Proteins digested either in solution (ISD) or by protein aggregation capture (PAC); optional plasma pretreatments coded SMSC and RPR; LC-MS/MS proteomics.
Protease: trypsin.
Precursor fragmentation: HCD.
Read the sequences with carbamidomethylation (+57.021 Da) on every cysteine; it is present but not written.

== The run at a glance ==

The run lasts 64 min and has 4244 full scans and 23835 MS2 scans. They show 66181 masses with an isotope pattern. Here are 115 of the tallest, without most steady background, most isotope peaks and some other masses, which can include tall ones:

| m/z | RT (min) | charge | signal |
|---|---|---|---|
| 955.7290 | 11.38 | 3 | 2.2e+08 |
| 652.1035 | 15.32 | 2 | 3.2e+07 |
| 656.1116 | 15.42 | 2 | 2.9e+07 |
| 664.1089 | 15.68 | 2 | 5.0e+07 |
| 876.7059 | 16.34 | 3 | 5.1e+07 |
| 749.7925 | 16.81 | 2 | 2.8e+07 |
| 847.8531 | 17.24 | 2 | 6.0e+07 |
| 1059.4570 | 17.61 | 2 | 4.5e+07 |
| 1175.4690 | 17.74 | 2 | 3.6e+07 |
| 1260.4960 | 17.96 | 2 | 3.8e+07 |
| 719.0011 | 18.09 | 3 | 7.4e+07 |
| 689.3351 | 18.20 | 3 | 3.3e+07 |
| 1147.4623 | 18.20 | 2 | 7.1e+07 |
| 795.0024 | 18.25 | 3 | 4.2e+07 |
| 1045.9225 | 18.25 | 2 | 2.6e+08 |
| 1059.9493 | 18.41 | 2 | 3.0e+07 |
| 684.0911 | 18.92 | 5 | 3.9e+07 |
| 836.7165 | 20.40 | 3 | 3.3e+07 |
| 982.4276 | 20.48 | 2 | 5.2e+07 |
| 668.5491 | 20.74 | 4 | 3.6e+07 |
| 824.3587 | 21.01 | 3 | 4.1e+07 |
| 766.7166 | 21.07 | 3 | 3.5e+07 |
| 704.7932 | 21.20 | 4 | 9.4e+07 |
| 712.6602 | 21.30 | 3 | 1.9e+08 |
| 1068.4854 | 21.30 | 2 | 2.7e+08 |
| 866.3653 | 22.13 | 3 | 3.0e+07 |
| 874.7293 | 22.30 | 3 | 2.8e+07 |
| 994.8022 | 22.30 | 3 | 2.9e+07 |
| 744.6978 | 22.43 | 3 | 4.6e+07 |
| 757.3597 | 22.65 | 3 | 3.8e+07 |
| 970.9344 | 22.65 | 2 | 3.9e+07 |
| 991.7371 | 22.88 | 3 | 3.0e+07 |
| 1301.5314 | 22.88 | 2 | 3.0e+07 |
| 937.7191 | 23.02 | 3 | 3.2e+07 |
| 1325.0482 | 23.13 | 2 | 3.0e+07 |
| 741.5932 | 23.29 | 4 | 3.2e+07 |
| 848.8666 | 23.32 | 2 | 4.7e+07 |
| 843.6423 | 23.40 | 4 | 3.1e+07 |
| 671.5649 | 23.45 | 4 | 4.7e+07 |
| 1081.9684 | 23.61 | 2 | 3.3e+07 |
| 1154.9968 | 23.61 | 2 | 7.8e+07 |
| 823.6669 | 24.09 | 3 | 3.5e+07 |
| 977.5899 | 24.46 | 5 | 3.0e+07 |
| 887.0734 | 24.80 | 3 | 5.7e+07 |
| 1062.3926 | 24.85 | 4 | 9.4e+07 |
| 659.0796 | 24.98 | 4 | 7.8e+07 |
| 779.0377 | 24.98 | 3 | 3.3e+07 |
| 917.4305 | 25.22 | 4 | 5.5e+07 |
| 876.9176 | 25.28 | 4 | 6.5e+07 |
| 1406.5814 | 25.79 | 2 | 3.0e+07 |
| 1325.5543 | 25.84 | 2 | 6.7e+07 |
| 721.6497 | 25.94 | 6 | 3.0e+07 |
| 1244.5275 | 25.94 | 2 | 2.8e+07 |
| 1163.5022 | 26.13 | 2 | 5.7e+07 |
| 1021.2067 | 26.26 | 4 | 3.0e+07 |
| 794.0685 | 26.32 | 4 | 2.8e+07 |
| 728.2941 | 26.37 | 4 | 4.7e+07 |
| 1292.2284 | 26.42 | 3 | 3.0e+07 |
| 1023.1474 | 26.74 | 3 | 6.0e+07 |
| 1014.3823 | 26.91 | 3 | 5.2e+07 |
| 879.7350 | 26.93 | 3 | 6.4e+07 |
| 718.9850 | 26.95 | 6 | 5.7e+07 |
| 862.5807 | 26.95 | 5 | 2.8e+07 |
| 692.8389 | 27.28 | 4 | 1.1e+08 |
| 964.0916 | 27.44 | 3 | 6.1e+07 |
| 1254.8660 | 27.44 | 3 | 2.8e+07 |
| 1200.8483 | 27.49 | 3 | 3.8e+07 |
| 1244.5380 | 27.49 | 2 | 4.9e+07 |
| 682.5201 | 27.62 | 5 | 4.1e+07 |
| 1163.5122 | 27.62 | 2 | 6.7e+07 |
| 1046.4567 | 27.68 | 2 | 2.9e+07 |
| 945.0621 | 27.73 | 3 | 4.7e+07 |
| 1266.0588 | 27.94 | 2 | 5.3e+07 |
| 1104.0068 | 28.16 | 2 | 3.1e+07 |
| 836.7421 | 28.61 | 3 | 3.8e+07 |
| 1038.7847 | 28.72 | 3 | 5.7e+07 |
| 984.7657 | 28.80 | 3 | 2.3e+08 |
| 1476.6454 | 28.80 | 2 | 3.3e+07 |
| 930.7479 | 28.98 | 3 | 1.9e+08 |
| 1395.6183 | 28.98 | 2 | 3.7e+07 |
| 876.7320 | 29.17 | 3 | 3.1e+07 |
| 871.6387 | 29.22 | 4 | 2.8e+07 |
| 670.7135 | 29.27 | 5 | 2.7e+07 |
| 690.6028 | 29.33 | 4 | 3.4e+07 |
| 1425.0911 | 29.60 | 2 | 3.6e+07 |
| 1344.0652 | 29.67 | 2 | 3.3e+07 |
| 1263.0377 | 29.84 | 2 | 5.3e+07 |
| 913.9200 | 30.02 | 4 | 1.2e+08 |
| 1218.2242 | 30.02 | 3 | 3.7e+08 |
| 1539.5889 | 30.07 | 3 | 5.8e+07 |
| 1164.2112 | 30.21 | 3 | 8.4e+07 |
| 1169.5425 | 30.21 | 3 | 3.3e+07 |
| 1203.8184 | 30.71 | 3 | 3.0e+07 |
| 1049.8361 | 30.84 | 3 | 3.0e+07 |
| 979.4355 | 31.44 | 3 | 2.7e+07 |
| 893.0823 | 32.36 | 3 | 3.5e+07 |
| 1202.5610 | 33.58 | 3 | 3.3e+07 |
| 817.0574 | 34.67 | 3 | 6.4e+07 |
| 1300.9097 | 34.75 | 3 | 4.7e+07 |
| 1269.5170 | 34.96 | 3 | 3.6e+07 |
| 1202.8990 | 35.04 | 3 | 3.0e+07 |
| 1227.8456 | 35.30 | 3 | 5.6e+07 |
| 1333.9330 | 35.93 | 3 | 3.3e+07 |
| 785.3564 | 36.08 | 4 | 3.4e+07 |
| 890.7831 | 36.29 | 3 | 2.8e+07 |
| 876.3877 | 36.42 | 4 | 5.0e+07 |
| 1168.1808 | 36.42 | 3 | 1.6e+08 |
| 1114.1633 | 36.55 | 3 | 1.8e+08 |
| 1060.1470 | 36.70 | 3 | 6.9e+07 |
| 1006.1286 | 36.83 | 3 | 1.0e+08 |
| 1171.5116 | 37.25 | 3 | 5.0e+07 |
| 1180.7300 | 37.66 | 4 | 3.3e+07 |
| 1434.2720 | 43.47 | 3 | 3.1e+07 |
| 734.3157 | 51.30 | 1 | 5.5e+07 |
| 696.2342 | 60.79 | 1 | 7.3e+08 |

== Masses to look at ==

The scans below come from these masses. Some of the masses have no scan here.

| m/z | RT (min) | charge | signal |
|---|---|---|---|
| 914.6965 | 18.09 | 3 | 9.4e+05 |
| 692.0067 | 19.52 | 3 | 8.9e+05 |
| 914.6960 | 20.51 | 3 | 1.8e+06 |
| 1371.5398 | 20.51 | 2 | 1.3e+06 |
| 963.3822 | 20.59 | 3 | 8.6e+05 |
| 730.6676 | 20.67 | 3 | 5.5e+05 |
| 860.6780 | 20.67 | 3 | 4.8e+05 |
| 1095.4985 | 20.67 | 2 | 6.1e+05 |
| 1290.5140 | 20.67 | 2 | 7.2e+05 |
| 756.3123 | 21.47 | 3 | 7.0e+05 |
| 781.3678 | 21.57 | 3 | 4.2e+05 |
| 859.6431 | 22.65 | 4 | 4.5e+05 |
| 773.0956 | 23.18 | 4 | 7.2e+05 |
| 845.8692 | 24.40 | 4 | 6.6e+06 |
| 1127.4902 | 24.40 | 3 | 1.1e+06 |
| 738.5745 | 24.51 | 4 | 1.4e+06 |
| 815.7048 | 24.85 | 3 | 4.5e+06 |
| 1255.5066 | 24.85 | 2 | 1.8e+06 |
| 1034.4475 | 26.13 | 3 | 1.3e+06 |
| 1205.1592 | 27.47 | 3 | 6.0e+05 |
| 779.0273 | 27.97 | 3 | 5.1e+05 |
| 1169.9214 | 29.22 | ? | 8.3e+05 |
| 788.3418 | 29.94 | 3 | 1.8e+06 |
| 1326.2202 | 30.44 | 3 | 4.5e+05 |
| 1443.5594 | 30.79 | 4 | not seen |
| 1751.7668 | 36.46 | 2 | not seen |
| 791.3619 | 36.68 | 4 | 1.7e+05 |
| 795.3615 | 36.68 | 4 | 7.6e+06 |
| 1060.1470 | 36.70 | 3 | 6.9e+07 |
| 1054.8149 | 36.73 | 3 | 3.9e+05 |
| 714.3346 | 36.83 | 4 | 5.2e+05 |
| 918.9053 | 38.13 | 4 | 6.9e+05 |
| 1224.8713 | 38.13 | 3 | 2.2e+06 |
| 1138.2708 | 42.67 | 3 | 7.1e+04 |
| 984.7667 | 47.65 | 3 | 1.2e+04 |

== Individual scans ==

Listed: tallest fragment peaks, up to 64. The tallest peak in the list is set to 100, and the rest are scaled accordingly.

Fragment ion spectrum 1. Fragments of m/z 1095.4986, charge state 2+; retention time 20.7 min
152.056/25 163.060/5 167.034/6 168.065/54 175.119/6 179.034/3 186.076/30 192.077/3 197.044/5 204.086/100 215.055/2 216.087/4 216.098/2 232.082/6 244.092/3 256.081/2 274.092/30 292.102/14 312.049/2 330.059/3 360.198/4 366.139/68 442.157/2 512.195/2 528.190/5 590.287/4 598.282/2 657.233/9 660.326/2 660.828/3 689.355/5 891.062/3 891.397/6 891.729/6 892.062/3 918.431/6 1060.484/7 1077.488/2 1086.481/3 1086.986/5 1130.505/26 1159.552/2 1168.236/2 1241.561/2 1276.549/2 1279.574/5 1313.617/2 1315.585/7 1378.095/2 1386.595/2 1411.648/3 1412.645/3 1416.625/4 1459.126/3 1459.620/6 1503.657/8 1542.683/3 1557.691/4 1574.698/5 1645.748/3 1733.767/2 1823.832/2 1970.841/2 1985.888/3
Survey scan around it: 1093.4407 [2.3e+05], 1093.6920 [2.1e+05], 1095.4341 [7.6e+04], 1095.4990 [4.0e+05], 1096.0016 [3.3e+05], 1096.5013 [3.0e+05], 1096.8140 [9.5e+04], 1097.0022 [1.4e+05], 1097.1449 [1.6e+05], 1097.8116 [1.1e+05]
First choice: LTNESAASTGQPDNDVTEGQR
Estimated probability: 0.99
Identified fragments: y1 at 175.119, y3 at 360.198, y5 at 590.287, b6-H2O at 598.282, y6 at 689.355, y8 at 918.431, b11 at 1060.484, parent-H2O++ at 1086.481, parent-NH3++ at 1086.986, y10 at 1130.505, y12 at 1315.585, b14 at 1386.595, y13 at 1416.625, y14 at 1503.657, y15-NH3 at 1557.691, y15 at 1574.698, y16 at 1645.748

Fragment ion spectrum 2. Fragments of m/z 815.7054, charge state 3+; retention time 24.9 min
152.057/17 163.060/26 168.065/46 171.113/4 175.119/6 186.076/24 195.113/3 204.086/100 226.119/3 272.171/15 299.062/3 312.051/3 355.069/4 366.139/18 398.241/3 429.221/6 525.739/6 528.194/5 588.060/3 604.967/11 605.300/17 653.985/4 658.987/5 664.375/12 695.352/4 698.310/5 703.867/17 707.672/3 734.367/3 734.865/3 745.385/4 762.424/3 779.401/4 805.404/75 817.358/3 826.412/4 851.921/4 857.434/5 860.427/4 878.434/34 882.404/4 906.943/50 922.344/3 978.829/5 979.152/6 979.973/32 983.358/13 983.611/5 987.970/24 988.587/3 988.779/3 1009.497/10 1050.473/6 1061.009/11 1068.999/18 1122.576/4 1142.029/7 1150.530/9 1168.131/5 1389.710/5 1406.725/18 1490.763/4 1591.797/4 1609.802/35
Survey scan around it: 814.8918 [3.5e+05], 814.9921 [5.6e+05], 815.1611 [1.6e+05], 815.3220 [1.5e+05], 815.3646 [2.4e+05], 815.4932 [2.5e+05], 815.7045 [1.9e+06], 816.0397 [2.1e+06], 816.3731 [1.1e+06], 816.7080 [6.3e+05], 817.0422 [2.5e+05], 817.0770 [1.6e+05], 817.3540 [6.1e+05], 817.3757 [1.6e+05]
First choice: GLN[+1038.3751]LTEDTYKPR
Estimated probability: 0.90
Identified fragments: HexNAc-2H2O oxonium at 168.065, b2 at 171.113, y1 at 175.119, HexNAc-H2O oxonium at 186.076, HexNAc oxonium at 204.086, y2 at 272.171, HexHexNAc oxonium at 366.139, b4 at 398.241, Hex2HexNAc oxonium at 528.194, Y2+++ at 604.967, Y2+++ isotope at 605.300, Y3+++ at 658.987, y5 at 664.375, Y0++ at 703.867, y6 at 779.401, Y1++ at 805.404, Y1+Fuc++ at 878.434, Y2++ at 906.943, Y2+Fuc++ at 979.973, Y3++ at 987.970, y8 at 1009.497, Y4++ at 1068.999, y9 at 1122.576, Y0 at 1406.725, Y1 at 1609.802

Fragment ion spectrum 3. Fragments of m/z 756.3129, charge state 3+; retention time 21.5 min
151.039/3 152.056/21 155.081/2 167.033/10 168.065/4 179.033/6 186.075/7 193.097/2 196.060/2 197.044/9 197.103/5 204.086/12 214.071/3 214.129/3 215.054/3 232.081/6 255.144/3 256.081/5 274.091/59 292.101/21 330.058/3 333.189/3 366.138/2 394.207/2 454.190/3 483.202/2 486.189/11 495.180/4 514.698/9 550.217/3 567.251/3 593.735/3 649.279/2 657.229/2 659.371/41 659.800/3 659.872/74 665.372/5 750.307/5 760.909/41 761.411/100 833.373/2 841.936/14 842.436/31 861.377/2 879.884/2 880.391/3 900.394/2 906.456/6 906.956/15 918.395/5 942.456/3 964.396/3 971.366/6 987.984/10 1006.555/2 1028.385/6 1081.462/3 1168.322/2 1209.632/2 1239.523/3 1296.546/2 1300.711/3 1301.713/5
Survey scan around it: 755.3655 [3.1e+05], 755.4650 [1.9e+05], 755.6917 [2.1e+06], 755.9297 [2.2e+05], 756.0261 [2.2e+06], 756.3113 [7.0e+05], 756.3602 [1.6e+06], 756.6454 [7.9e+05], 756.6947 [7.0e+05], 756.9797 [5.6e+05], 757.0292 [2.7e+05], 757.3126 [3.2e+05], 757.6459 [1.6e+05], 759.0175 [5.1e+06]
First choice: KEDSCQLGYSAGPCM[+15.9949]GM[+15.9949]TSR
Estimated probability: 0.90
Identified fragments: b6-NH3++ at 366.138, y8-CH4SO++ at 454.190, y8++ at 486.189, y9++ at 514.698, y10++ at 550.217, y5 at 567.251, y11++ at 593.735, parent-H2O+++ at 750.307, a7 at 833.373, b7 at 861.377, b8-H2O at 900.394, b8 at 918.395, y9-CH4SO at 964.396, y8 at 971.366, y9 at 1028.385, b9 at 1081.462, b11 at 1239.523, b12 at 1296.546

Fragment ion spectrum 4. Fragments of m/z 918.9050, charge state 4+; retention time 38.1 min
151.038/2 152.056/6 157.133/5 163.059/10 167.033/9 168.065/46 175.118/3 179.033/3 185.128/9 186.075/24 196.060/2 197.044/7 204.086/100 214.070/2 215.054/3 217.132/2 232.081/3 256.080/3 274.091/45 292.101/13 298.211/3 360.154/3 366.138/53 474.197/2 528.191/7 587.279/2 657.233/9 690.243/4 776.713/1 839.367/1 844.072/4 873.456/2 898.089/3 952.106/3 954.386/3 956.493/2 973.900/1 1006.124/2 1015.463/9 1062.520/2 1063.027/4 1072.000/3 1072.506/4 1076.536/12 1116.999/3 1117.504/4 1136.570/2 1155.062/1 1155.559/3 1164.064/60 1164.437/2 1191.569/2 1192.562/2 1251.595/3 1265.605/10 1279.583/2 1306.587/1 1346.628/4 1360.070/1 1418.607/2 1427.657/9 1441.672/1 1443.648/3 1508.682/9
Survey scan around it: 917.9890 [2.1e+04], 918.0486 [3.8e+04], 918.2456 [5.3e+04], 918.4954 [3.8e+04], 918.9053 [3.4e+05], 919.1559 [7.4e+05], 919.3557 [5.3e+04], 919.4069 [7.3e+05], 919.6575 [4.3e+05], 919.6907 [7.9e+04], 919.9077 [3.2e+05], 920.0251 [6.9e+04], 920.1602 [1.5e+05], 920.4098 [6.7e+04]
First choice: ALLPFDNLHDDPCLLTN[+1548.5448]R
Estimated probability: 0.90
Identified fragments: a2 at 157.133, HexNAc-2H2O oxonium at 168.065, y1 at 175.118, b2 at 185.128, HexNAc-H2O oxonium at 186.075, HexNAc oxonium at 204.086, NeuAc-H2O oxonium at 274.091, NeuAc oxonium at 292.101, b3 at 298.211, internal PFD at 360.154, HexHexNAc oxonium at 366.138, internal PFDN at 474.197, Hex2HexNAc oxonium at 528.191, internal PFDNL at 587.279, HexHexNAcNeuAc oxonium at 657.233, Y2+++ at 844.072, y7 at 873.456, Y3+++ at 898.089, Y4+++ at 952.106, Y5+++ at 1006.124, Y0++ at 1062.520, b10 at 1136.570, Y1++ at 1164.064, b11 at 1251.595, Y2++ at 1265.605, Y3++ at 1346.628, Y4++ at 1427.657, b13 at 1508.682

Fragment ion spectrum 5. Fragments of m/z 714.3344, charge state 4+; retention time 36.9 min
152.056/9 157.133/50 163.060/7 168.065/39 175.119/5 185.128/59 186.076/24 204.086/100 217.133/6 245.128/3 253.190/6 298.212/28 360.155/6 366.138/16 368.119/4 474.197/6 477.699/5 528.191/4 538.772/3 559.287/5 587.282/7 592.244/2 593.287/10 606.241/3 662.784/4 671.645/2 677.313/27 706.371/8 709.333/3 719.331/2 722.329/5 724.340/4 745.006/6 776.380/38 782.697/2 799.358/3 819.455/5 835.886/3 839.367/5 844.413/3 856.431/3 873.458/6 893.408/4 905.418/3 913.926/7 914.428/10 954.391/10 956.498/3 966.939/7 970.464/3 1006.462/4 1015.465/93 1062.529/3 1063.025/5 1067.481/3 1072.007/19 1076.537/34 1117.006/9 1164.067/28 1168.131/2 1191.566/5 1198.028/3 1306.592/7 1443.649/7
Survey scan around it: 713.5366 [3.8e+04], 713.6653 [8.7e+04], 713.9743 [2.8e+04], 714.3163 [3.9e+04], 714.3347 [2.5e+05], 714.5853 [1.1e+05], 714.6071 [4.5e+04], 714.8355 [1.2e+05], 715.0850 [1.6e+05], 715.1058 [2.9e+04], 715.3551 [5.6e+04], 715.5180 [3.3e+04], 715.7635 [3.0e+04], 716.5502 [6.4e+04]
First choice: ALLPFDNLHDDPCLLTN[+730.2644]R
Estimated probability: 0.90
Identified fragments: a2 at 157.133, HexNAc-2H2O oxonium at 168.065, y1 at 175.119, b2 at 185.128, HexNAc-H2O oxonium at 186.076, HexNAc oxonium at 204.086, internal PF-CO at 217.133, internal PF at 245.128, b3 at 298.212, internal PFD at 360.155, HexHexNAc oxonium at 366.138, internal HDD at 368.119, internal PFDN at 474.197, Hex2HexNAc oxonium at 528.191, internal PFDNL at 587.282, internal PFDNLH at 724.340, Y1+++ at 776.380, y7-NH3 at 856.431, y7 at 873.458, y15-NH3++ at 905.418, y15++ at 913.926, y15++ isotope at 914.428, y16++ at 970.464, Y0++ at 1062.529, Y0++ isotope at 1063.025, Y1++ at 1164.067

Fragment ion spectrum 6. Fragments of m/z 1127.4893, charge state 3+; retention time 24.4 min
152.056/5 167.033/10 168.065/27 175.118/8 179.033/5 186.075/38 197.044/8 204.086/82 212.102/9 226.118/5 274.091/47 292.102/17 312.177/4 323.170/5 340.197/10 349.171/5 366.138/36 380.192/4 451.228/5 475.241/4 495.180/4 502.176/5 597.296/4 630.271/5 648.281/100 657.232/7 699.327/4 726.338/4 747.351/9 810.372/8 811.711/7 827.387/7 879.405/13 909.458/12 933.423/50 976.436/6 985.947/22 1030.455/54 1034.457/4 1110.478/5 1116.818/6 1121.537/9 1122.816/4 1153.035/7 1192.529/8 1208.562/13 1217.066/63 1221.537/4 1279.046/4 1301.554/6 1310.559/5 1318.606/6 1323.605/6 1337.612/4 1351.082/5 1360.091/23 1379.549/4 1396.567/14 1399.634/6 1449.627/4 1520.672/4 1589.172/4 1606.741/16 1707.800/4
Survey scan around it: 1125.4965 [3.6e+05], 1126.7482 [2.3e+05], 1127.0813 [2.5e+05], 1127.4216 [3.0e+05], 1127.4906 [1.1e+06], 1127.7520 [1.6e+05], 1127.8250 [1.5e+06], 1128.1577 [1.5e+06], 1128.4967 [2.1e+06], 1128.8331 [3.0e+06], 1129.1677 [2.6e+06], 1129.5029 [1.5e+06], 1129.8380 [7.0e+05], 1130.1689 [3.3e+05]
First choice: GAPNKEETPATESPDTGLYYHR and O-linked sugar of composition HexNAc1Hex1NeuAc2 (+947.323 Da), position not fixed by the fragments
Estimated probability: 0.90
Identified fragments: HexNAc-2H2O oxonium at 168.065, y1 at 175.118, HexNAc-H2O oxonium at 186.075, HexNAc oxonium at 204.086, internal PN at 212.102, b3 at 226.118, NeuAc-H2O oxonium at 274.091, NeuAc oxonium at 292.102, y2 at 312.177, internal PNK at 340.197, HexHexNAc oxonium at 366.138, b5-NH3 at 451.228, y3 at 475.241, b6 at 597.296, b13-NH3++ at 648.281, HexHexNAcNeuAc oxonium at 657.232, internal PNKEET at 699.327, b7 at 726.338, b8-NH3 at 810.372, Y0+++ at 811.711, b8 at 827.387, Y1+++ at 879.405, y7 at 909.458, y9 at 1121.537, y20++ at 1153.035, y10 at 1208.562, Y0++ at 1217.066, Y1++ at 1318.606, y11 at 1337.612, y14 at 1606.741, y15 at 1707.800

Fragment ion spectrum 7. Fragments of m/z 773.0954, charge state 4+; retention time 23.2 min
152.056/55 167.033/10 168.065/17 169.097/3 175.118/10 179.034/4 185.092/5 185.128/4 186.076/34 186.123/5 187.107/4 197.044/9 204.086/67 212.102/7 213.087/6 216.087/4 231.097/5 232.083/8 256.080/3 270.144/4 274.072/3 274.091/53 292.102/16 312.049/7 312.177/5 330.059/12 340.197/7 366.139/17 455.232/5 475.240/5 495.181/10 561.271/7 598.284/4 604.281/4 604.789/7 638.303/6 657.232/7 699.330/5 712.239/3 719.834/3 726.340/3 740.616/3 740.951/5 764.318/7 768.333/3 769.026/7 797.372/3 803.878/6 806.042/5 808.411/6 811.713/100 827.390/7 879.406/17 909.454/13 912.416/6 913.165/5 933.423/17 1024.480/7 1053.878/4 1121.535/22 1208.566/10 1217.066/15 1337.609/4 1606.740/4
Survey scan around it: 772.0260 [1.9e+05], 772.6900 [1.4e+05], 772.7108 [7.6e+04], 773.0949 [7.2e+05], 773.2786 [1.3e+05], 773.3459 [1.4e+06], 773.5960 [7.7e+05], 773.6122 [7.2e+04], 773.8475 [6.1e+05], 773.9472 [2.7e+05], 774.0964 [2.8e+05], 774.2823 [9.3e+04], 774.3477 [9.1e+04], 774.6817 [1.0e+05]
First choice: GAPNKEETPATESPDTGLYYHR and O-linked sugar of composition HexNAc1Hex1NeuAc1 (+656.228 Da), position not fixed by the fragments
Estimated probability: 0.90
Identified fragments: HexNAc-2H2O oxonium at 168.065, internal AP at 169.097, y1 at 175.118, internal SP at 185.092, HexNAc-H2O oxonium at 186.076, HexNAc oxonium at 204.086, internal PN at 212.102, internal PD at 213.087, internal ET at 231.097, y6+++ at 270.144, NeuAc-H2O oxonium at 274.091, NeuAc oxonium at 292.102, y2 at 312.177, internal PNK at 340.197, HexHexNAc oxonium at 366.139, y7++ at 455.232, y3 at 475.240, y9++ at 561.271, internal PNKEE at 598.284, b12-H2O++ at 604.281, y10++ at 604.789, y4 at 638.303, HexHexNAcNeuAc oxonium at 657.232, internal PNKEET at 699.330, y12++ at 719.834, b7 at 726.340, y20+++ at 769.026, y14++ at 803.878, y6 at 808.411, Y0+++ at 811.713, b8 at 827.390, Y1+++ at 879.406, y7 at 909.454, y8 at 1024.480, y9 at 1121.535, y10 at 1208.566, Y0++ at 1217.066, y11 at 1337.609, y14 at 1606.740

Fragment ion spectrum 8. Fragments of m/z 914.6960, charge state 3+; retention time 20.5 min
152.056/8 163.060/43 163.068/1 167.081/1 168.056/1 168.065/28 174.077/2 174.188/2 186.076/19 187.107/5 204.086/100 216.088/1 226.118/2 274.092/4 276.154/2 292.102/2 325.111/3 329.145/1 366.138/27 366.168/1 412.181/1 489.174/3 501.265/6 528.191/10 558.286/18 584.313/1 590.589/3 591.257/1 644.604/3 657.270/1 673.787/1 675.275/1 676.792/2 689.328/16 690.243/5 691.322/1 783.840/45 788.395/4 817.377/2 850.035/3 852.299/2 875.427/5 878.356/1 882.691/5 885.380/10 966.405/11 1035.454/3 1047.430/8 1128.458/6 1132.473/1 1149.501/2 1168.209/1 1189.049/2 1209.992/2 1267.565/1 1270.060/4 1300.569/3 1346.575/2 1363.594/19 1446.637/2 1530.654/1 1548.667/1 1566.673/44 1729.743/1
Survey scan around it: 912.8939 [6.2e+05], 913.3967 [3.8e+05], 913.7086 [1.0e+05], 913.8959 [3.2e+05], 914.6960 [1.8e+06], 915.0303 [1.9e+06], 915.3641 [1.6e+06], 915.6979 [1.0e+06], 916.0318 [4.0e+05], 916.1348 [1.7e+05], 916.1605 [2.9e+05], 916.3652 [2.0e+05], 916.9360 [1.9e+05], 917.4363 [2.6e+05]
First choice: DVNCSVMGPQEK, glycosylated (about 1378 Da of glycan, composition uncertain)
Estimated probability: 0.90
Identified fragments: HexNAc-2H2O oxonium at 168.065, HexNAc-H2O oxonium at 186.076, a2 at 187.107, HexNAc oxonium at 204.086, internal PQ at 226.118, y2 at 276.154, b3 at 329.145, HexHexNAc oxonium at 366.138, internal GPQE at 412.181, b4 at 489.174, y4 at 501.265, Hex2HexNAc oxonium at 528.191, y5 at 558.286, Y2+++ at 590.589, Y3+++ at 644.604, b6-H2O at 657.270, b6 at 675.275, y6 at 689.328, Y1++ at 783.840, y7 at 788.395, y8 at 875.427, Y2++ at 885.380, Y3++ at 966.405, y9 at 1035.454, Y4++ at 1047.430, Y5++ at 1128.458, y10-NH3 at 1132.473, y10 at 1149.501, Y0 at 1363.594, Y1 at 1566.673

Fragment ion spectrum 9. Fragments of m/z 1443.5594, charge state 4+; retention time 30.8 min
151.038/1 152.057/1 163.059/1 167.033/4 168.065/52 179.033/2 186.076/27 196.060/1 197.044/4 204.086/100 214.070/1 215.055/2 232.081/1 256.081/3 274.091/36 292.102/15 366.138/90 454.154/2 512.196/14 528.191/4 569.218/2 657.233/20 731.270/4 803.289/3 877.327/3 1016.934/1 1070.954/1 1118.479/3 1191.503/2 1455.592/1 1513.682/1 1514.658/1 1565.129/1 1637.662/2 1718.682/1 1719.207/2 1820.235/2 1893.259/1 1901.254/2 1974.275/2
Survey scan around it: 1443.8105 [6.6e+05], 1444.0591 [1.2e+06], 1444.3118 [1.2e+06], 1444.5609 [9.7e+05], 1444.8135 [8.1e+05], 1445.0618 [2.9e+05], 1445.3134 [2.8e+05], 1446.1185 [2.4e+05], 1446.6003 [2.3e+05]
First choice: no reliable match

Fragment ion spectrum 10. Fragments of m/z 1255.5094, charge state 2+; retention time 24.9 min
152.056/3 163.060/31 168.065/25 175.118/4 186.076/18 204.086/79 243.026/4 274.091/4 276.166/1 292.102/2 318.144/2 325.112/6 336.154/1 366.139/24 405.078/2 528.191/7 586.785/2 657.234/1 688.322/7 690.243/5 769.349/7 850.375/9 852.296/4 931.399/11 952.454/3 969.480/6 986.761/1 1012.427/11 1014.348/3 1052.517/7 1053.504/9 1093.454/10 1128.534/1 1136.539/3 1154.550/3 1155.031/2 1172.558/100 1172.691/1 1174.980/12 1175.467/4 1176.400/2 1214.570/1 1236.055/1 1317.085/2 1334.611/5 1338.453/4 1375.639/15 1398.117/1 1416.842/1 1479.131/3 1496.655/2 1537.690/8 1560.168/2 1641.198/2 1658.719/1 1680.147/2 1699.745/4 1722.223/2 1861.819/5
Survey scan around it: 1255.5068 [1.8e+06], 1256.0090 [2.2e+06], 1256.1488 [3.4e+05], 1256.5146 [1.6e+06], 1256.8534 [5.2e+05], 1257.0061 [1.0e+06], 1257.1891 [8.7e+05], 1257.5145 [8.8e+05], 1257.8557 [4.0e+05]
First choice: STFINMTR with an N-glycan of about 1541 Da, composition not settled
Estimated probability: 0.90
Identified fragments: HexNAc-2H2O oxonium at 168.065, y1 at 175.118, HexNAc-H2O oxonium at 186.076, HexNAc oxonium at 204.086, y2 at 276.166, b3-H2O at 318.144, b3 at 336.154, HexHexNAc oxonium at 366.139, Hex2HexNAc oxonium at 528.191, Y1++ at 586.785, Y2++ at 688.322, Y3++ at 769.349, Y4++ at 850.375, Y5++ at 931.399, Y0 at 969.480, Y1 at 1172.558, Y2 at 1375.639, Y3 at 1537.690, Y4 at 1699.745, Y5 at 1861.819

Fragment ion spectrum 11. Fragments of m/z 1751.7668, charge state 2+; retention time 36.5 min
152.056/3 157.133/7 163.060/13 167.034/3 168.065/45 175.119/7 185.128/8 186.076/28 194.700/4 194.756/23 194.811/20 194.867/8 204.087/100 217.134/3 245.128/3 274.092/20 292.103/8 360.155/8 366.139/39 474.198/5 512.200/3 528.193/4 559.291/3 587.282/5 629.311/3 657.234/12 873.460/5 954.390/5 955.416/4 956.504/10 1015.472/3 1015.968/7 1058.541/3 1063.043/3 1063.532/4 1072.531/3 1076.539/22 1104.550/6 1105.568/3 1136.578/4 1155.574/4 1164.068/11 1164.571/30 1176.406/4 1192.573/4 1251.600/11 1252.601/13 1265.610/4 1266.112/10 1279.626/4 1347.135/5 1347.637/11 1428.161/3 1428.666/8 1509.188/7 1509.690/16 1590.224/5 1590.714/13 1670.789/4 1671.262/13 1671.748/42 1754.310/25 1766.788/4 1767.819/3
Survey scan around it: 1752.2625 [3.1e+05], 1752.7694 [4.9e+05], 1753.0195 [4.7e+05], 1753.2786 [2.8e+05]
First choice: ALLPFDNLHDDPCLLTNR plus an N-glycan near 1378 Da; its composition is open
Estimated probability: 0.90
Identified fragments: a2 at 157.133, HexNAc-2H2O oxonium at 168.065, y1 at 175.119, b2 at 185.128, HexNAc-H2O oxonium at 186.076, HexNAc oxonium at 204.087, internal PFD at 360.155, HexHexNAc oxonium at 366.139, internal PFDN at 474.198, Hex2HexNAc oxonium at 528.193, internal PFDNL at 587.282, y7 at 873.460, b10 at 1136.578, Y1++ at 1164.068, Y1++ isotope at 1164.571, b11 at 1251.600, b11 isotope at 1252.601, Y2++ at 1265.610, Y2++ isotope at 1266.112

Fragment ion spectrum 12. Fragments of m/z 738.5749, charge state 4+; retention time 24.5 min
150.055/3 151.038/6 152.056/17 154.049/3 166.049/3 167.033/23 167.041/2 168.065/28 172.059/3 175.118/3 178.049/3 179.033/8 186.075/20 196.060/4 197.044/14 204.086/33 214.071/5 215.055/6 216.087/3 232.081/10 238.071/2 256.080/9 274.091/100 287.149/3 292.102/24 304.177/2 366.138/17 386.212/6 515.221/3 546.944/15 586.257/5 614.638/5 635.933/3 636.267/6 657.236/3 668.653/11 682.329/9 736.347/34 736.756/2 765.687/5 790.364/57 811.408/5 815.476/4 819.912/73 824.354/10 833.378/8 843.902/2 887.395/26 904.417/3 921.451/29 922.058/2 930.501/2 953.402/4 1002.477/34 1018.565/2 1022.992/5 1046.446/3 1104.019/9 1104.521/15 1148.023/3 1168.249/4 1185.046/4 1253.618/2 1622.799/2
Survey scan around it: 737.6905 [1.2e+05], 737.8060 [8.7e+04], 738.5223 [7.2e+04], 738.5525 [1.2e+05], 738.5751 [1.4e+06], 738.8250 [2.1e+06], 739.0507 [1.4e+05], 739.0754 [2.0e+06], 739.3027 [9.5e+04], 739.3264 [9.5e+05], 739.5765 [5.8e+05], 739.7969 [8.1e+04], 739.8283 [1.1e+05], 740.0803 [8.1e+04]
First choice: FREFEDSTLKPNR with O-linked sugar of composition HexNAc2Hex2NeuAc2 (+1312.455 Da) (unlocalised)
Estimated probability: 0.90
Identified fragments: HexNAc-2H2O oxonium at 168.065, y1 at 175.118, HexNAc-H2O oxonium at 186.075, HexNAc oxonium at 204.086, NeuAc-H2O oxonium at 274.091, b2-NH3 at 287.149, NeuAc oxonium at 292.102, b2 at 304.177, HexHexNAc oxonium at 366.138, y3 at 386.212, Y0+++ at 546.944, Y1+++ at 614.638, HexHexNAcNeuAc oxonium at 657.236, y7 at 815.476, Y0++ at 819.912, b6 at 824.354, Y1++ at 921.451, y8 at 930.501, b10 at 1253.618

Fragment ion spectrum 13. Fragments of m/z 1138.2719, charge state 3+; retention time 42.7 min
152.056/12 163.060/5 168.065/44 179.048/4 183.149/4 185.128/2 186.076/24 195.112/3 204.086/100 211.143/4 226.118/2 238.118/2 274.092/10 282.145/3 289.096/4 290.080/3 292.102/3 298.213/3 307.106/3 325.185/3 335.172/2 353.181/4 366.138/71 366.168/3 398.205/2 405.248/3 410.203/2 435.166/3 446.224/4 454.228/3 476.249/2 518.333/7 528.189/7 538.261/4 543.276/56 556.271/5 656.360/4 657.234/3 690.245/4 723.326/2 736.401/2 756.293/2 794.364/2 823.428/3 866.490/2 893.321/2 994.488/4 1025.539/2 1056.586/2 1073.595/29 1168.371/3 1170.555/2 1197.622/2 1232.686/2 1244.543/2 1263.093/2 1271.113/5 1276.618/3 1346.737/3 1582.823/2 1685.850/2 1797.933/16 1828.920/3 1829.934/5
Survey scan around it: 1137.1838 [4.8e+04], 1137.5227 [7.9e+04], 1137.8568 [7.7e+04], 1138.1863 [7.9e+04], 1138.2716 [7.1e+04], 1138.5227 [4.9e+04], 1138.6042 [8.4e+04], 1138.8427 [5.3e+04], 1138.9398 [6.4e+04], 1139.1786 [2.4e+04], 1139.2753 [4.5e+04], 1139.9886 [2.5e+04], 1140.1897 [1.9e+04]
First choice: ASPATQPPPLLPPSATGPDATVGGPAPTPLLPPSATA
Estimated probability: 0.90
Identified fragments: internal GPA at 226.118, b3-H2O at 238.118, internal PPS at 282.145, internal PPSA at 353.181, internal PATQ at 398.205, internal PPPL at 405.248, b5-H2O at 410.203, y5 at 446.224, internal PPSAT at 454.228, internal PPPLL at 518.333, b6-H2O at 538.261, y6 at 543.276, b6 at 556.271, y7 at 656.360, y9 at 866.490, b11 at 1073.595, y13 at 1232.686, y15 at 1346.737

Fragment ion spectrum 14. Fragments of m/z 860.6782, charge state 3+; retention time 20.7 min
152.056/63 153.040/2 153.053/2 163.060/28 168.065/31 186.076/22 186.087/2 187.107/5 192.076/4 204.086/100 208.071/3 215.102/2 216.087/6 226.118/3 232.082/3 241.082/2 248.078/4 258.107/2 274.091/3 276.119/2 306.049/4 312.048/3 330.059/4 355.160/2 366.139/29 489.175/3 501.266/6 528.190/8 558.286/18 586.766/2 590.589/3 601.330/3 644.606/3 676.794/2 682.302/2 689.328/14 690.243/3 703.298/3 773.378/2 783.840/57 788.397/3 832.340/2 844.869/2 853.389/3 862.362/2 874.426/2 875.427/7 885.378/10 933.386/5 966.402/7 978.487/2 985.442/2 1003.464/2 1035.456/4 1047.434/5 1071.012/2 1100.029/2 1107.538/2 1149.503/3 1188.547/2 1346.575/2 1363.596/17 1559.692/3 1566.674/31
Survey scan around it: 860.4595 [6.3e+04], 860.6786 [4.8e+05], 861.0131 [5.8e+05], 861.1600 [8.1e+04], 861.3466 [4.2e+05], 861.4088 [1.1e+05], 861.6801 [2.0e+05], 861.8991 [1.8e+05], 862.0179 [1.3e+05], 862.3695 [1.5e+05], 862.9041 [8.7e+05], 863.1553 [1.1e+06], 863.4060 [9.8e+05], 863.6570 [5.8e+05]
First choice: DVN[+1216.4229]CSVMGPQEK
Estimated probability: 0.90
Identified fragments: HexNAc-2H2O oxonium at 168.065, HexNAc-H2O oxonium at 186.076, a2 at 187.107, HexNAc oxonium at 204.086, b2 at 215.102, internal PQ at 226.118, internal QE at 258.107, internal PQE at 355.160, HexHexNAc oxonium at 366.139, b4 at 489.175, y4 at 501.266, Hex2HexNAc oxonium at 528.190, y5 at 558.286, Y2+++ at 590.589, Y3+++ at 644.606, Y0++ at 682.302, y6 at 689.328, Y1++ at 783.840, y7 at 788.397, y8 at 875.427, Y2++ at 885.378, Y3++ at 966.402, y9 at 1035.456, Y4++ at 1047.434, y10 at 1149.503, Y0 at 1363.596, Y1 at 1566.674

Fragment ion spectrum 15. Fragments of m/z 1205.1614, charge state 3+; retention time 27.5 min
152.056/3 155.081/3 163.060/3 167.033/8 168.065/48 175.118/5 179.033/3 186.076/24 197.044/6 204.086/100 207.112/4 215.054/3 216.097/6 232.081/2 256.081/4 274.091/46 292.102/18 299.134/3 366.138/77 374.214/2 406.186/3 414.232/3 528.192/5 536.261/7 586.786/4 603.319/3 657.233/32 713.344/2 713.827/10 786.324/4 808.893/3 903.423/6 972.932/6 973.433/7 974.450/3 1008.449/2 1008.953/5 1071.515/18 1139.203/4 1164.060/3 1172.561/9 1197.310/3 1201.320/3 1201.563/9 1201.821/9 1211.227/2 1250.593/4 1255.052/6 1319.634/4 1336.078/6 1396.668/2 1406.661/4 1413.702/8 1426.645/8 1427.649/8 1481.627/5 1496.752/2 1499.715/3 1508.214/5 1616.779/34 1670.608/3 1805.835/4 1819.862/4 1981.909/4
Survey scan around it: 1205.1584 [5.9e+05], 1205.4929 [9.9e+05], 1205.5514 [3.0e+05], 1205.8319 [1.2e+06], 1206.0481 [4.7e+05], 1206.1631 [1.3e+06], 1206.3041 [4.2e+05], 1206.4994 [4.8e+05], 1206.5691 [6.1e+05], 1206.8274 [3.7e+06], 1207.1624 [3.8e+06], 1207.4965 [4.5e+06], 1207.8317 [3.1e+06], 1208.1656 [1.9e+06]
First choice: AYNEEEEEEDCSLAGPNSYPGSTGAAVGAHDACR
Estimated probability: 0.60
Identified fragments: y1 at 175.118, a2 at 207.112, y3 at 406.186, y15++ at 713.827, y7 at 786.324, y20++ at 972.932, y20++ isotope at 973.433, y21++ at 1008.449, y21++ isotope at 1008.953, y15 at 1426.645, y15 isotope at 1427.649

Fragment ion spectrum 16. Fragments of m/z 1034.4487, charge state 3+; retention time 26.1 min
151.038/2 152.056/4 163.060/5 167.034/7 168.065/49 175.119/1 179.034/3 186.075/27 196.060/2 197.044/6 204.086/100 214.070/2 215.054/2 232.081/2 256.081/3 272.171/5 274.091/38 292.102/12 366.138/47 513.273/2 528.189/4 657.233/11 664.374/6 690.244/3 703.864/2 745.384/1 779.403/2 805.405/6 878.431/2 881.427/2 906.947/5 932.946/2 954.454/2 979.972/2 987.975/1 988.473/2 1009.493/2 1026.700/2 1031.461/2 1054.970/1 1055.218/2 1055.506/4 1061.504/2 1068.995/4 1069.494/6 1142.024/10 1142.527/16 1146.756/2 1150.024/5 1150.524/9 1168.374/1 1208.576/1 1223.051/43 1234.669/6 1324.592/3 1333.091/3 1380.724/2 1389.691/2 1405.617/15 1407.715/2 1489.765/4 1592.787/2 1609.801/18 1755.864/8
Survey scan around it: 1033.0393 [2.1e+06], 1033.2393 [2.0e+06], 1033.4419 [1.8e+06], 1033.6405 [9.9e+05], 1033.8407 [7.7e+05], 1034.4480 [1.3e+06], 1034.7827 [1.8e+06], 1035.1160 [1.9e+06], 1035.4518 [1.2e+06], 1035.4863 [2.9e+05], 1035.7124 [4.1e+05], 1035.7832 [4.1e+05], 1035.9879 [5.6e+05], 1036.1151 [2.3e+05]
First choice: GLN[+1694.6027]LTEDTYKPR
Estimated probability: 0.90
Identified fragments: HexNAc-2H2O oxonium at 168.065, y1 at 175.119, HexNAc-H2O oxonium at 186.075, HexNAc oxonium at 204.086, y2 at 272.171, NeuAc-H2O oxonium at 274.091, NeuAc oxonium at 292.102, HexHexNAc oxonium at 366.138, Hex2HexNAc oxonium at 528.189, HexHexNAcNeuAc oxonium at 657.233, y5 at 664.374, Y0++ at 703.864, y6 at 779.403, Y1++ at 805.405, Y1+Fuc++ at 878.431, Y2++ at 906.947, Y2+Fuc++ at 979.972, Y3++ at 987.975, Y3++ isotope at 988.473, y8 at 1009.493, Y4++ at 1068.995, Y4++ isotope at 1069.494, Y5++ at 1150.024, Y5++ isotope at 1150.524, Y1 at 1609.801, Y1+Fuc at 1755.864

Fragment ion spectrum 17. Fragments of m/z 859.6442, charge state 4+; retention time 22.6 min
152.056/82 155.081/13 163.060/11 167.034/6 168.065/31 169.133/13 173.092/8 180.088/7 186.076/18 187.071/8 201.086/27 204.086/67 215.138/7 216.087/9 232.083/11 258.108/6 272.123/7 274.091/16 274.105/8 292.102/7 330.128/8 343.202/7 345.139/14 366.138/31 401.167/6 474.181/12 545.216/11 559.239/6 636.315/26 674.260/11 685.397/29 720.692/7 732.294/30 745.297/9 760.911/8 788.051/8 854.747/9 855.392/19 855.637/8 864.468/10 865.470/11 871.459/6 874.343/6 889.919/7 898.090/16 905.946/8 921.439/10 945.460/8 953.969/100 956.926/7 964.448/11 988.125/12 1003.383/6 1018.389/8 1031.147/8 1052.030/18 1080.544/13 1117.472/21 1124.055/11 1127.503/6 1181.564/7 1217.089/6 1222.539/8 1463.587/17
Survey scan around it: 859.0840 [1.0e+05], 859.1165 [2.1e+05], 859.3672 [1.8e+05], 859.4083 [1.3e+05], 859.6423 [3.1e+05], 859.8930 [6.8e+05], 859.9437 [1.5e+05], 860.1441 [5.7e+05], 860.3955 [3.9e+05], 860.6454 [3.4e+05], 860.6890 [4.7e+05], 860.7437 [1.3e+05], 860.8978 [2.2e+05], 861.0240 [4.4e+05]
First choice: SGEAEAEAEEADSGPVPGGERPAGEGQGEPTSRPK
Estimated probability: 0.90
Identified fragments: internal GP at 155.081, internal EA-CO at 173.092, internal GE at 187.071, internal EA at 201.086, internal GEA at 258.108, internal AEA at 272.123, b3 at 274.105, internal EAE at 330.128, y6++ at 343.202, b4 at 345.139, internal EAEA at 401.167, b5 at 474.181, b6 at 545.216, y19+++ at 636.315, b7 at 674.260, y6 at 685.397, y22+++ at 720.692, b8 at 745.297, y24+++ at 788.051, y26+++ at 854.747, parent-NH3++++ at 855.392, parent-NH3++++ isotope at 855.637, y8 at 871.459, b9 at 874.343, y28+++ at 921.439, y19-NH3++ at 945.460, y19++ at 953.969, y29+++ at 964.448, y30+++ at 988.125, b10 at 1003.383, y31+++ at 1031.147, y21++ at 1052.030, y22++ at 1080.544, b24-NH3++ at 1117.472, y23++ at 1124.055, y24++ at 1181.564, y25++ at 1217.089

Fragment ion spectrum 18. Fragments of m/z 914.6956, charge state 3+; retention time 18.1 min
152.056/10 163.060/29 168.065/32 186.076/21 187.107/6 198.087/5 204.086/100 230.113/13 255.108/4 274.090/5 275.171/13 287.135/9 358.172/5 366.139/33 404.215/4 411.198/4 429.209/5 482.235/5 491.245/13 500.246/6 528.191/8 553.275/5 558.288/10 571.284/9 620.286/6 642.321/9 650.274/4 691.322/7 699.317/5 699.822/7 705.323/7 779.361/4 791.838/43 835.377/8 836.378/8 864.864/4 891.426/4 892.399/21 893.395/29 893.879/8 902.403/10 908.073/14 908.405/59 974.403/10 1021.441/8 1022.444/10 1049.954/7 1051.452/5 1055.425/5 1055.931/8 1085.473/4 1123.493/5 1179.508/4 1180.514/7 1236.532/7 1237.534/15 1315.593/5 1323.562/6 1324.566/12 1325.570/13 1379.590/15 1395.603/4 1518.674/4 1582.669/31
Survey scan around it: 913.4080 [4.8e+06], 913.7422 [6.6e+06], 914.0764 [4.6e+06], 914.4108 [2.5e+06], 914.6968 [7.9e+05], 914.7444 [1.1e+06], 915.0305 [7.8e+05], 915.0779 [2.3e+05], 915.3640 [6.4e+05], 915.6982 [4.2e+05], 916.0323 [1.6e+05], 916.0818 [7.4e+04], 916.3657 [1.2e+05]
First choice: DVN[+1362.4808]CSVM[+15.9949]GPQEK
Estimated probability: 0.90
Identified fragments: HexNAc-2H2O oxonium at 168.065, HexNAc-H2O oxonium at 186.076, a2 at 187.107, HexNAc oxonium at 204.086, HexHexNAc oxonium at 366.139, y3 at 404.215, Hex2HexNAc oxonium at 528.191, y5 at 558.288, y6 at 705.323, Y1++ at 791.838, Y1+Fuc++ at 864.864, y8 at 891.426, Y3++ at 974.403, y9 at 1051.452, Y4++ at 1055.425, Y4++ isotope at 1055.931, Y0 at 1379.590, Y1 at 1582.669

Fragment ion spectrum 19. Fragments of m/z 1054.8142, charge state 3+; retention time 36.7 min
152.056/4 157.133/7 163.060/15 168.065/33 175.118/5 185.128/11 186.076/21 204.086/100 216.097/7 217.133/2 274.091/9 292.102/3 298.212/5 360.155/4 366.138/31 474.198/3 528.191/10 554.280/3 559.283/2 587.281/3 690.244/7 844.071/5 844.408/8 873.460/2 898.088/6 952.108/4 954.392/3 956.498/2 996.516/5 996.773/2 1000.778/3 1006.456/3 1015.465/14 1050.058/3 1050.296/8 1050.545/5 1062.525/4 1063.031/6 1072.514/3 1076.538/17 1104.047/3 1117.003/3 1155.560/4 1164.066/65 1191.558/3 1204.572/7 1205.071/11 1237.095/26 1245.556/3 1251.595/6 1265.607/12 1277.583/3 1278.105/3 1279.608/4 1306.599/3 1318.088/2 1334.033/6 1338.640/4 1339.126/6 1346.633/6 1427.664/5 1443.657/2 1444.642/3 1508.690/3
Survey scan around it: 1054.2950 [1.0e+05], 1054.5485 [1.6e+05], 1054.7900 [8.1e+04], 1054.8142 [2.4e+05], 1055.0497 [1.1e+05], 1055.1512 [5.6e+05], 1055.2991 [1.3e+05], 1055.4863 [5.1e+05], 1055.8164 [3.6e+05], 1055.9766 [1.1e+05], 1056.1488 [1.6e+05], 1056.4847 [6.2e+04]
First choice: ALLPFDNLHDDPCLLTNR with an N-glycan of about 1038 Da, composition not settled
Estimated probability: 0.90
Identified fragments: a2 at 157.133, HexNAc-2H2O oxonium at 168.065, y1 at 175.118, b2 at 185.128, HexNAc-H2O oxonium at 186.076, HexNAc oxonium at 204.086, internal TN at 216.097, b3 at 298.212, internal PFD at 360.155, HexHexNAc oxonium at 366.138, internal PFDN at 474.198, Hex2HexNAc oxonium at 528.191, internal PFDNL at 587.281, Y2+++ at 844.071, Y2+++ isotope at 844.408, y7 at 873.460, Y3+++ at 898.088, Y4+++ at 952.108, Y0++ at 1062.525, Y0++ isotope at 1063.031, Y1++ at 1164.066, Y1+Fuc++ at 1237.095, b11 at 1251.595, Y2++ at 1265.607, Y2+Fuc++ at 1338.640, Y3++ at 1346.633, Y4++ at 1427.664, b13 at 1508.690

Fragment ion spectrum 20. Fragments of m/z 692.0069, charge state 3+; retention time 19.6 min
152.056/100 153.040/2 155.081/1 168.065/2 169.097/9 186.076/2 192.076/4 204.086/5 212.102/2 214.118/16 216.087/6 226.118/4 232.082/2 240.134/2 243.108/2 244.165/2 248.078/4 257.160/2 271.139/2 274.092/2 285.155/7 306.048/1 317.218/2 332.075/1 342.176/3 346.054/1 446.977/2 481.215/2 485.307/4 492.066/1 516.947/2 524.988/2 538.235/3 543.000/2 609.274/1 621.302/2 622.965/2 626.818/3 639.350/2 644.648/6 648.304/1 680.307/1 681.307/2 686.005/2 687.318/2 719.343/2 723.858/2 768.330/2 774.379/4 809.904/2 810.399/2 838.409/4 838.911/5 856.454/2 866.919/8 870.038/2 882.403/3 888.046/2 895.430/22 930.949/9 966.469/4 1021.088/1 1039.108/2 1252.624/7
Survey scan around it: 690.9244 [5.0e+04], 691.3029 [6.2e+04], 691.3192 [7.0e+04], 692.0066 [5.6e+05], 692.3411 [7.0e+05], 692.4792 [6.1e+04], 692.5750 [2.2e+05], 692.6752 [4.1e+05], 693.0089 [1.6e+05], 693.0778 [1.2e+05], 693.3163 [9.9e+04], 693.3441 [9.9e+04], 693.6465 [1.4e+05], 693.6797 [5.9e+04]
First choice: AAAAGGGATGHPGGGQGAENPAGLK
Estimated probability: 0.99
Identified fragments: internal PGG at 212.102, b3 at 214.118, internal PAG at 226.118, internal GGQ at 243.108, a4 at 257.160, internal AAAG at 271.139, b4 at 285.155, y3 at 317.218, b5 at 342.176, y5 at 485.307, y14++ at 626.818, y23+++ at 644.648, parent-H2O+++ at 686.005, y16++ at 723.858, y17++ at 774.379, y18++ at 809.904, y18++ isotope at 810.399, y19++ at 838.409, y19++ isotope at 838.911, y9 at 856.454, y20++ at 866.919, y21++ at 895.430, y22++ at 930.949, y23++ at 966.469, y14 at 1252.624

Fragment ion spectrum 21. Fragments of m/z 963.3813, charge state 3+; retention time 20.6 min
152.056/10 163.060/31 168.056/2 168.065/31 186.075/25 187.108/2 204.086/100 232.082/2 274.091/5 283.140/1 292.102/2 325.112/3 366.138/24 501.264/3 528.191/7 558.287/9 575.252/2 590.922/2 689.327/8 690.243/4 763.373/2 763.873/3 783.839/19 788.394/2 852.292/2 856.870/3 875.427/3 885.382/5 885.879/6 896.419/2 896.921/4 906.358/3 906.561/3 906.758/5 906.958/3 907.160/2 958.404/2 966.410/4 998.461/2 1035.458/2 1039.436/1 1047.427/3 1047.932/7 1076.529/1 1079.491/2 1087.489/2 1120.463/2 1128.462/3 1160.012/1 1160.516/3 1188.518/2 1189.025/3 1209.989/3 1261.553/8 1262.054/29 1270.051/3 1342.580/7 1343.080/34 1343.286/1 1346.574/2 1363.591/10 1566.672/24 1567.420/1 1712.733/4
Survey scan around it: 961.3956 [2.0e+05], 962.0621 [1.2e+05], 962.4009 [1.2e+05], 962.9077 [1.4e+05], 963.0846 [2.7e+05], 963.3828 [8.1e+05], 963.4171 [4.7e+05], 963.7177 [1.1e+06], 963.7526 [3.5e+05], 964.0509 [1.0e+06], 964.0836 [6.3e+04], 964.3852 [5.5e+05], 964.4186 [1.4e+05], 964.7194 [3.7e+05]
First choice: DVNCSVMGPQEK plus an N-glycan near 1525 Da; its composition is open
Estimated probability: 0.90
Identified fragments: HexNAc-2H2O oxonium at 168.065, HexNAc-H2O oxonium at 186.075, a2 at 187.108, HexNAc oxonium at 204.086, internal GPQ at 283.140, HexHexNAc oxonium at 366.138, y4 at 501.264, Hex2HexNAc oxonium at 528.191, y5 at 558.287, y10++ at 575.252, y6 at 689.327, Y1++ at 783.839, y7 at 788.394, Y1+Fuc++ at 856.870, y8 at 875.427, Y2++ at 885.382, Y2++ isotope at 885.879, Y2+Fuc++ at 958.404, Y3++ at 966.410, y9 at 1035.458, Y4++ at 1047.427, Y4++ isotope at 1047.932, Y5++ at 1128.462, Y0 at 1363.591, Y1 at 1566.672, Y1+Fuc at 1712.733

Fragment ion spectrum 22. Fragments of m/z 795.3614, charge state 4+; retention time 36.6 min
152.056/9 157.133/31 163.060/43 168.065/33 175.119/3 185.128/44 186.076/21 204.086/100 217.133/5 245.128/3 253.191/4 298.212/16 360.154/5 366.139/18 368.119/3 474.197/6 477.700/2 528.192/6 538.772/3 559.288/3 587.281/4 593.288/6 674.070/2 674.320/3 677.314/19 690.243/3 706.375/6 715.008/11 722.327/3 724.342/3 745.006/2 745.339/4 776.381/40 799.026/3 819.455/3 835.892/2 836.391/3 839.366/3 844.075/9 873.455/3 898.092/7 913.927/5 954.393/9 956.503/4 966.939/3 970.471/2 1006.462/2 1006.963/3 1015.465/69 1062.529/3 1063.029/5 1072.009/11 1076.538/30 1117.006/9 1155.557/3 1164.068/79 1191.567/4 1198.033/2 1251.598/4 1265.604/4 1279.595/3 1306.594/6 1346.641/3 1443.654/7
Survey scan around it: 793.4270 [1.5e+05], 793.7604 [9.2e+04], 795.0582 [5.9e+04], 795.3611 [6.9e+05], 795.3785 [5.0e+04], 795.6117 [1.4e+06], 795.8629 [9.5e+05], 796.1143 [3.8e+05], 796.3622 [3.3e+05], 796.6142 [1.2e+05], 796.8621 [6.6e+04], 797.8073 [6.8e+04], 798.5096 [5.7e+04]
First choice: ALLPFDNLHDDPCLLTN[+1054.3700]R
Estimated probability: 0.90
Identified fragments: a2 at 157.133, HexNAc-2H2O oxonium at 168.065, y1 at 175.119, b2 at 185.128, HexNAc-H2O oxonium at 186.076, HexNAc oxonium at 204.086, internal PF-CO at 217.133, internal PF at 245.128, b3 at 298.212, internal PFD at 360.154, HexHexNAc oxonium at 366.139, internal HDD at 368.119, internal PFDN at 474.197, Hex2HexNAc oxonium at 528.192, internal PFDNL at 587.281, internal PFDNLH at 724.342, Y1+++ at 776.381, Y2+++ at 844.075, y7 at 873.455, Y3+++ at 898.092, y15++ at 913.927, y16++ at 970.471, Y0++ at 1062.529, Y0++ isotope at 1063.029, Y1++ at 1164.068, b11 at 1251.598, Y2++ at 1265.604, Y3++ at 1346.641

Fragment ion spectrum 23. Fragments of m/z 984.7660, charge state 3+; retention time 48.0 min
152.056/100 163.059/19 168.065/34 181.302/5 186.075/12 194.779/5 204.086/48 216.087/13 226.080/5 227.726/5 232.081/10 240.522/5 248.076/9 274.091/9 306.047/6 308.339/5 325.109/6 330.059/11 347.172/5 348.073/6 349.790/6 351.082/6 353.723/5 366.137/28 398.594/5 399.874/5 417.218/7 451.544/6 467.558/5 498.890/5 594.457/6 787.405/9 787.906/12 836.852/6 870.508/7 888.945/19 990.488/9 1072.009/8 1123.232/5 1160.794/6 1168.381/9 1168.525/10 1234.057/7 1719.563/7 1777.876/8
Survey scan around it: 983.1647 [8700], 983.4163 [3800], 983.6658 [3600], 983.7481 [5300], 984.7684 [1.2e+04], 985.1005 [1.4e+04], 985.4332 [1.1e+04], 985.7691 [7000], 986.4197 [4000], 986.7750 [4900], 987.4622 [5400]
First choice: no confident match

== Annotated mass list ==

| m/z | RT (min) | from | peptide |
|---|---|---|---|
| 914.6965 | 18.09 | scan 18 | DVN[+1362.4808]CSVM[+15.9949]GPQEK |
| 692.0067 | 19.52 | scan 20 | AAAAGGGATGHPGGGQGAENPAGLK |
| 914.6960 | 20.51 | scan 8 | DVNCSVMGPQEK plus an N-glycan near 1378 Da; its composition is open |
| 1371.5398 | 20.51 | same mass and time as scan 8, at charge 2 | DVNCSVMGPQEK with an N-glycan of about 1378 Da, composition not settled |
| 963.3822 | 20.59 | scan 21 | DVNCSVMGPQEK, glycosylated (about 1525 Da of glycan, composition uncertain) |
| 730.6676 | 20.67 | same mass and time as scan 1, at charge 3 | LTNESAASTGQPDNDVTEGQR |
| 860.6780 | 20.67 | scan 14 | DVN[+1216.4229]CSVMGPQEK |
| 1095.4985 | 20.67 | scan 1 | LTNESAASTGQPDNDVTEGQR |
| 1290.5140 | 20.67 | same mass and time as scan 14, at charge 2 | DVN[+1216.4229]CSVMGPQEK |
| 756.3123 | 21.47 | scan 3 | KEDSCQLGYSAGPCM[+15.9949]GM[+15.9949]TSR |
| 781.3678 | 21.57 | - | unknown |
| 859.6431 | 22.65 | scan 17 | SGEAEAEAEEADSGPVPGGERPAGEGQGEPTSRPK |
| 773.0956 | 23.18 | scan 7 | GAPNKEETPATESPDTGLYYHR + O-linked sugar of composition HexNAc1Hex1NeuAc1 (+656.228 Da) (site open) |
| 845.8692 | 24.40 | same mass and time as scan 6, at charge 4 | GAPNKEETPATESPDTGLYYHR with O-linked sugar of composition HexNAc1Hex1NeuAc2 (+947.323 Da); the site is not settled |
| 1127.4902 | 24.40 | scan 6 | GAPNKEETPATESPDTGLYYHR with O-linked sugar of composition HexNAc1Hex1NeuAc2 (+947.323 Da); the site is not settled |
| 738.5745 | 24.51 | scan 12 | FREFEDSTLKPNR with O-linked sugar of composition HexNAc2Hex2NeuAc2 (+1312.455 Da); the site is not settled |
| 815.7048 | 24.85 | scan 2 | GLN[+1038.3751]LTEDTYKPR |
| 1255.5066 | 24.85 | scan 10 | STFINMTR, glycosylated (about 1541 Da of glycan, composition uncertain) |
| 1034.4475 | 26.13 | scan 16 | GLN[+1694.6027]LTEDTYKPR |
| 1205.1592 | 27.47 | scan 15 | AYNEEEEEEDCSLAGPNSYPGSTGAAVGAHDACR (uncertain) |
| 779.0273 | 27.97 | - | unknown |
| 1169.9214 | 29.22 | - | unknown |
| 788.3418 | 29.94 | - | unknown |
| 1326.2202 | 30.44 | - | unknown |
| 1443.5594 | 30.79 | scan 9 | unknown |
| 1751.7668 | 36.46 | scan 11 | ALLPFDNLHDDPCLLTNR carrying about 1378 Da of N-glycan of unsettled composition |
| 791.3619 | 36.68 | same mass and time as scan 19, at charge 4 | ALLPFDNLHDDPCLLTNR plus an N-glycan near 1038 Da; its composition is open |
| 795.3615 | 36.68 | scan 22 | ALLPFDNLHDDPCLLTN[+1054.3700]R |
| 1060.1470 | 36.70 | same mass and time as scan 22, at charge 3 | ALLPFDNLHDDPCLLTN[+1054.3700]R |
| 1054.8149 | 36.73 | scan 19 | ALLPFDNLHDDPCLLTNR carrying about 1038 Da of N-glycan of unsettled composition |
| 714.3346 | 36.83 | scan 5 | ALLPFDNLHDDPCLLTN[+730.2644]R |
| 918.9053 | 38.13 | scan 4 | ALLPFDNLHDDPCLLTN[+1548.5448]R |
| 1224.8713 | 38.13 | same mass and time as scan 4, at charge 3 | ALLPFDNLHDDPCLLTN[+1548.5448]R |
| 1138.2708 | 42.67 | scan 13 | ASPATQPPPLLPPSATGPDATVGGPAPTPLLPPSATA |
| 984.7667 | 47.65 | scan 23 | unknown |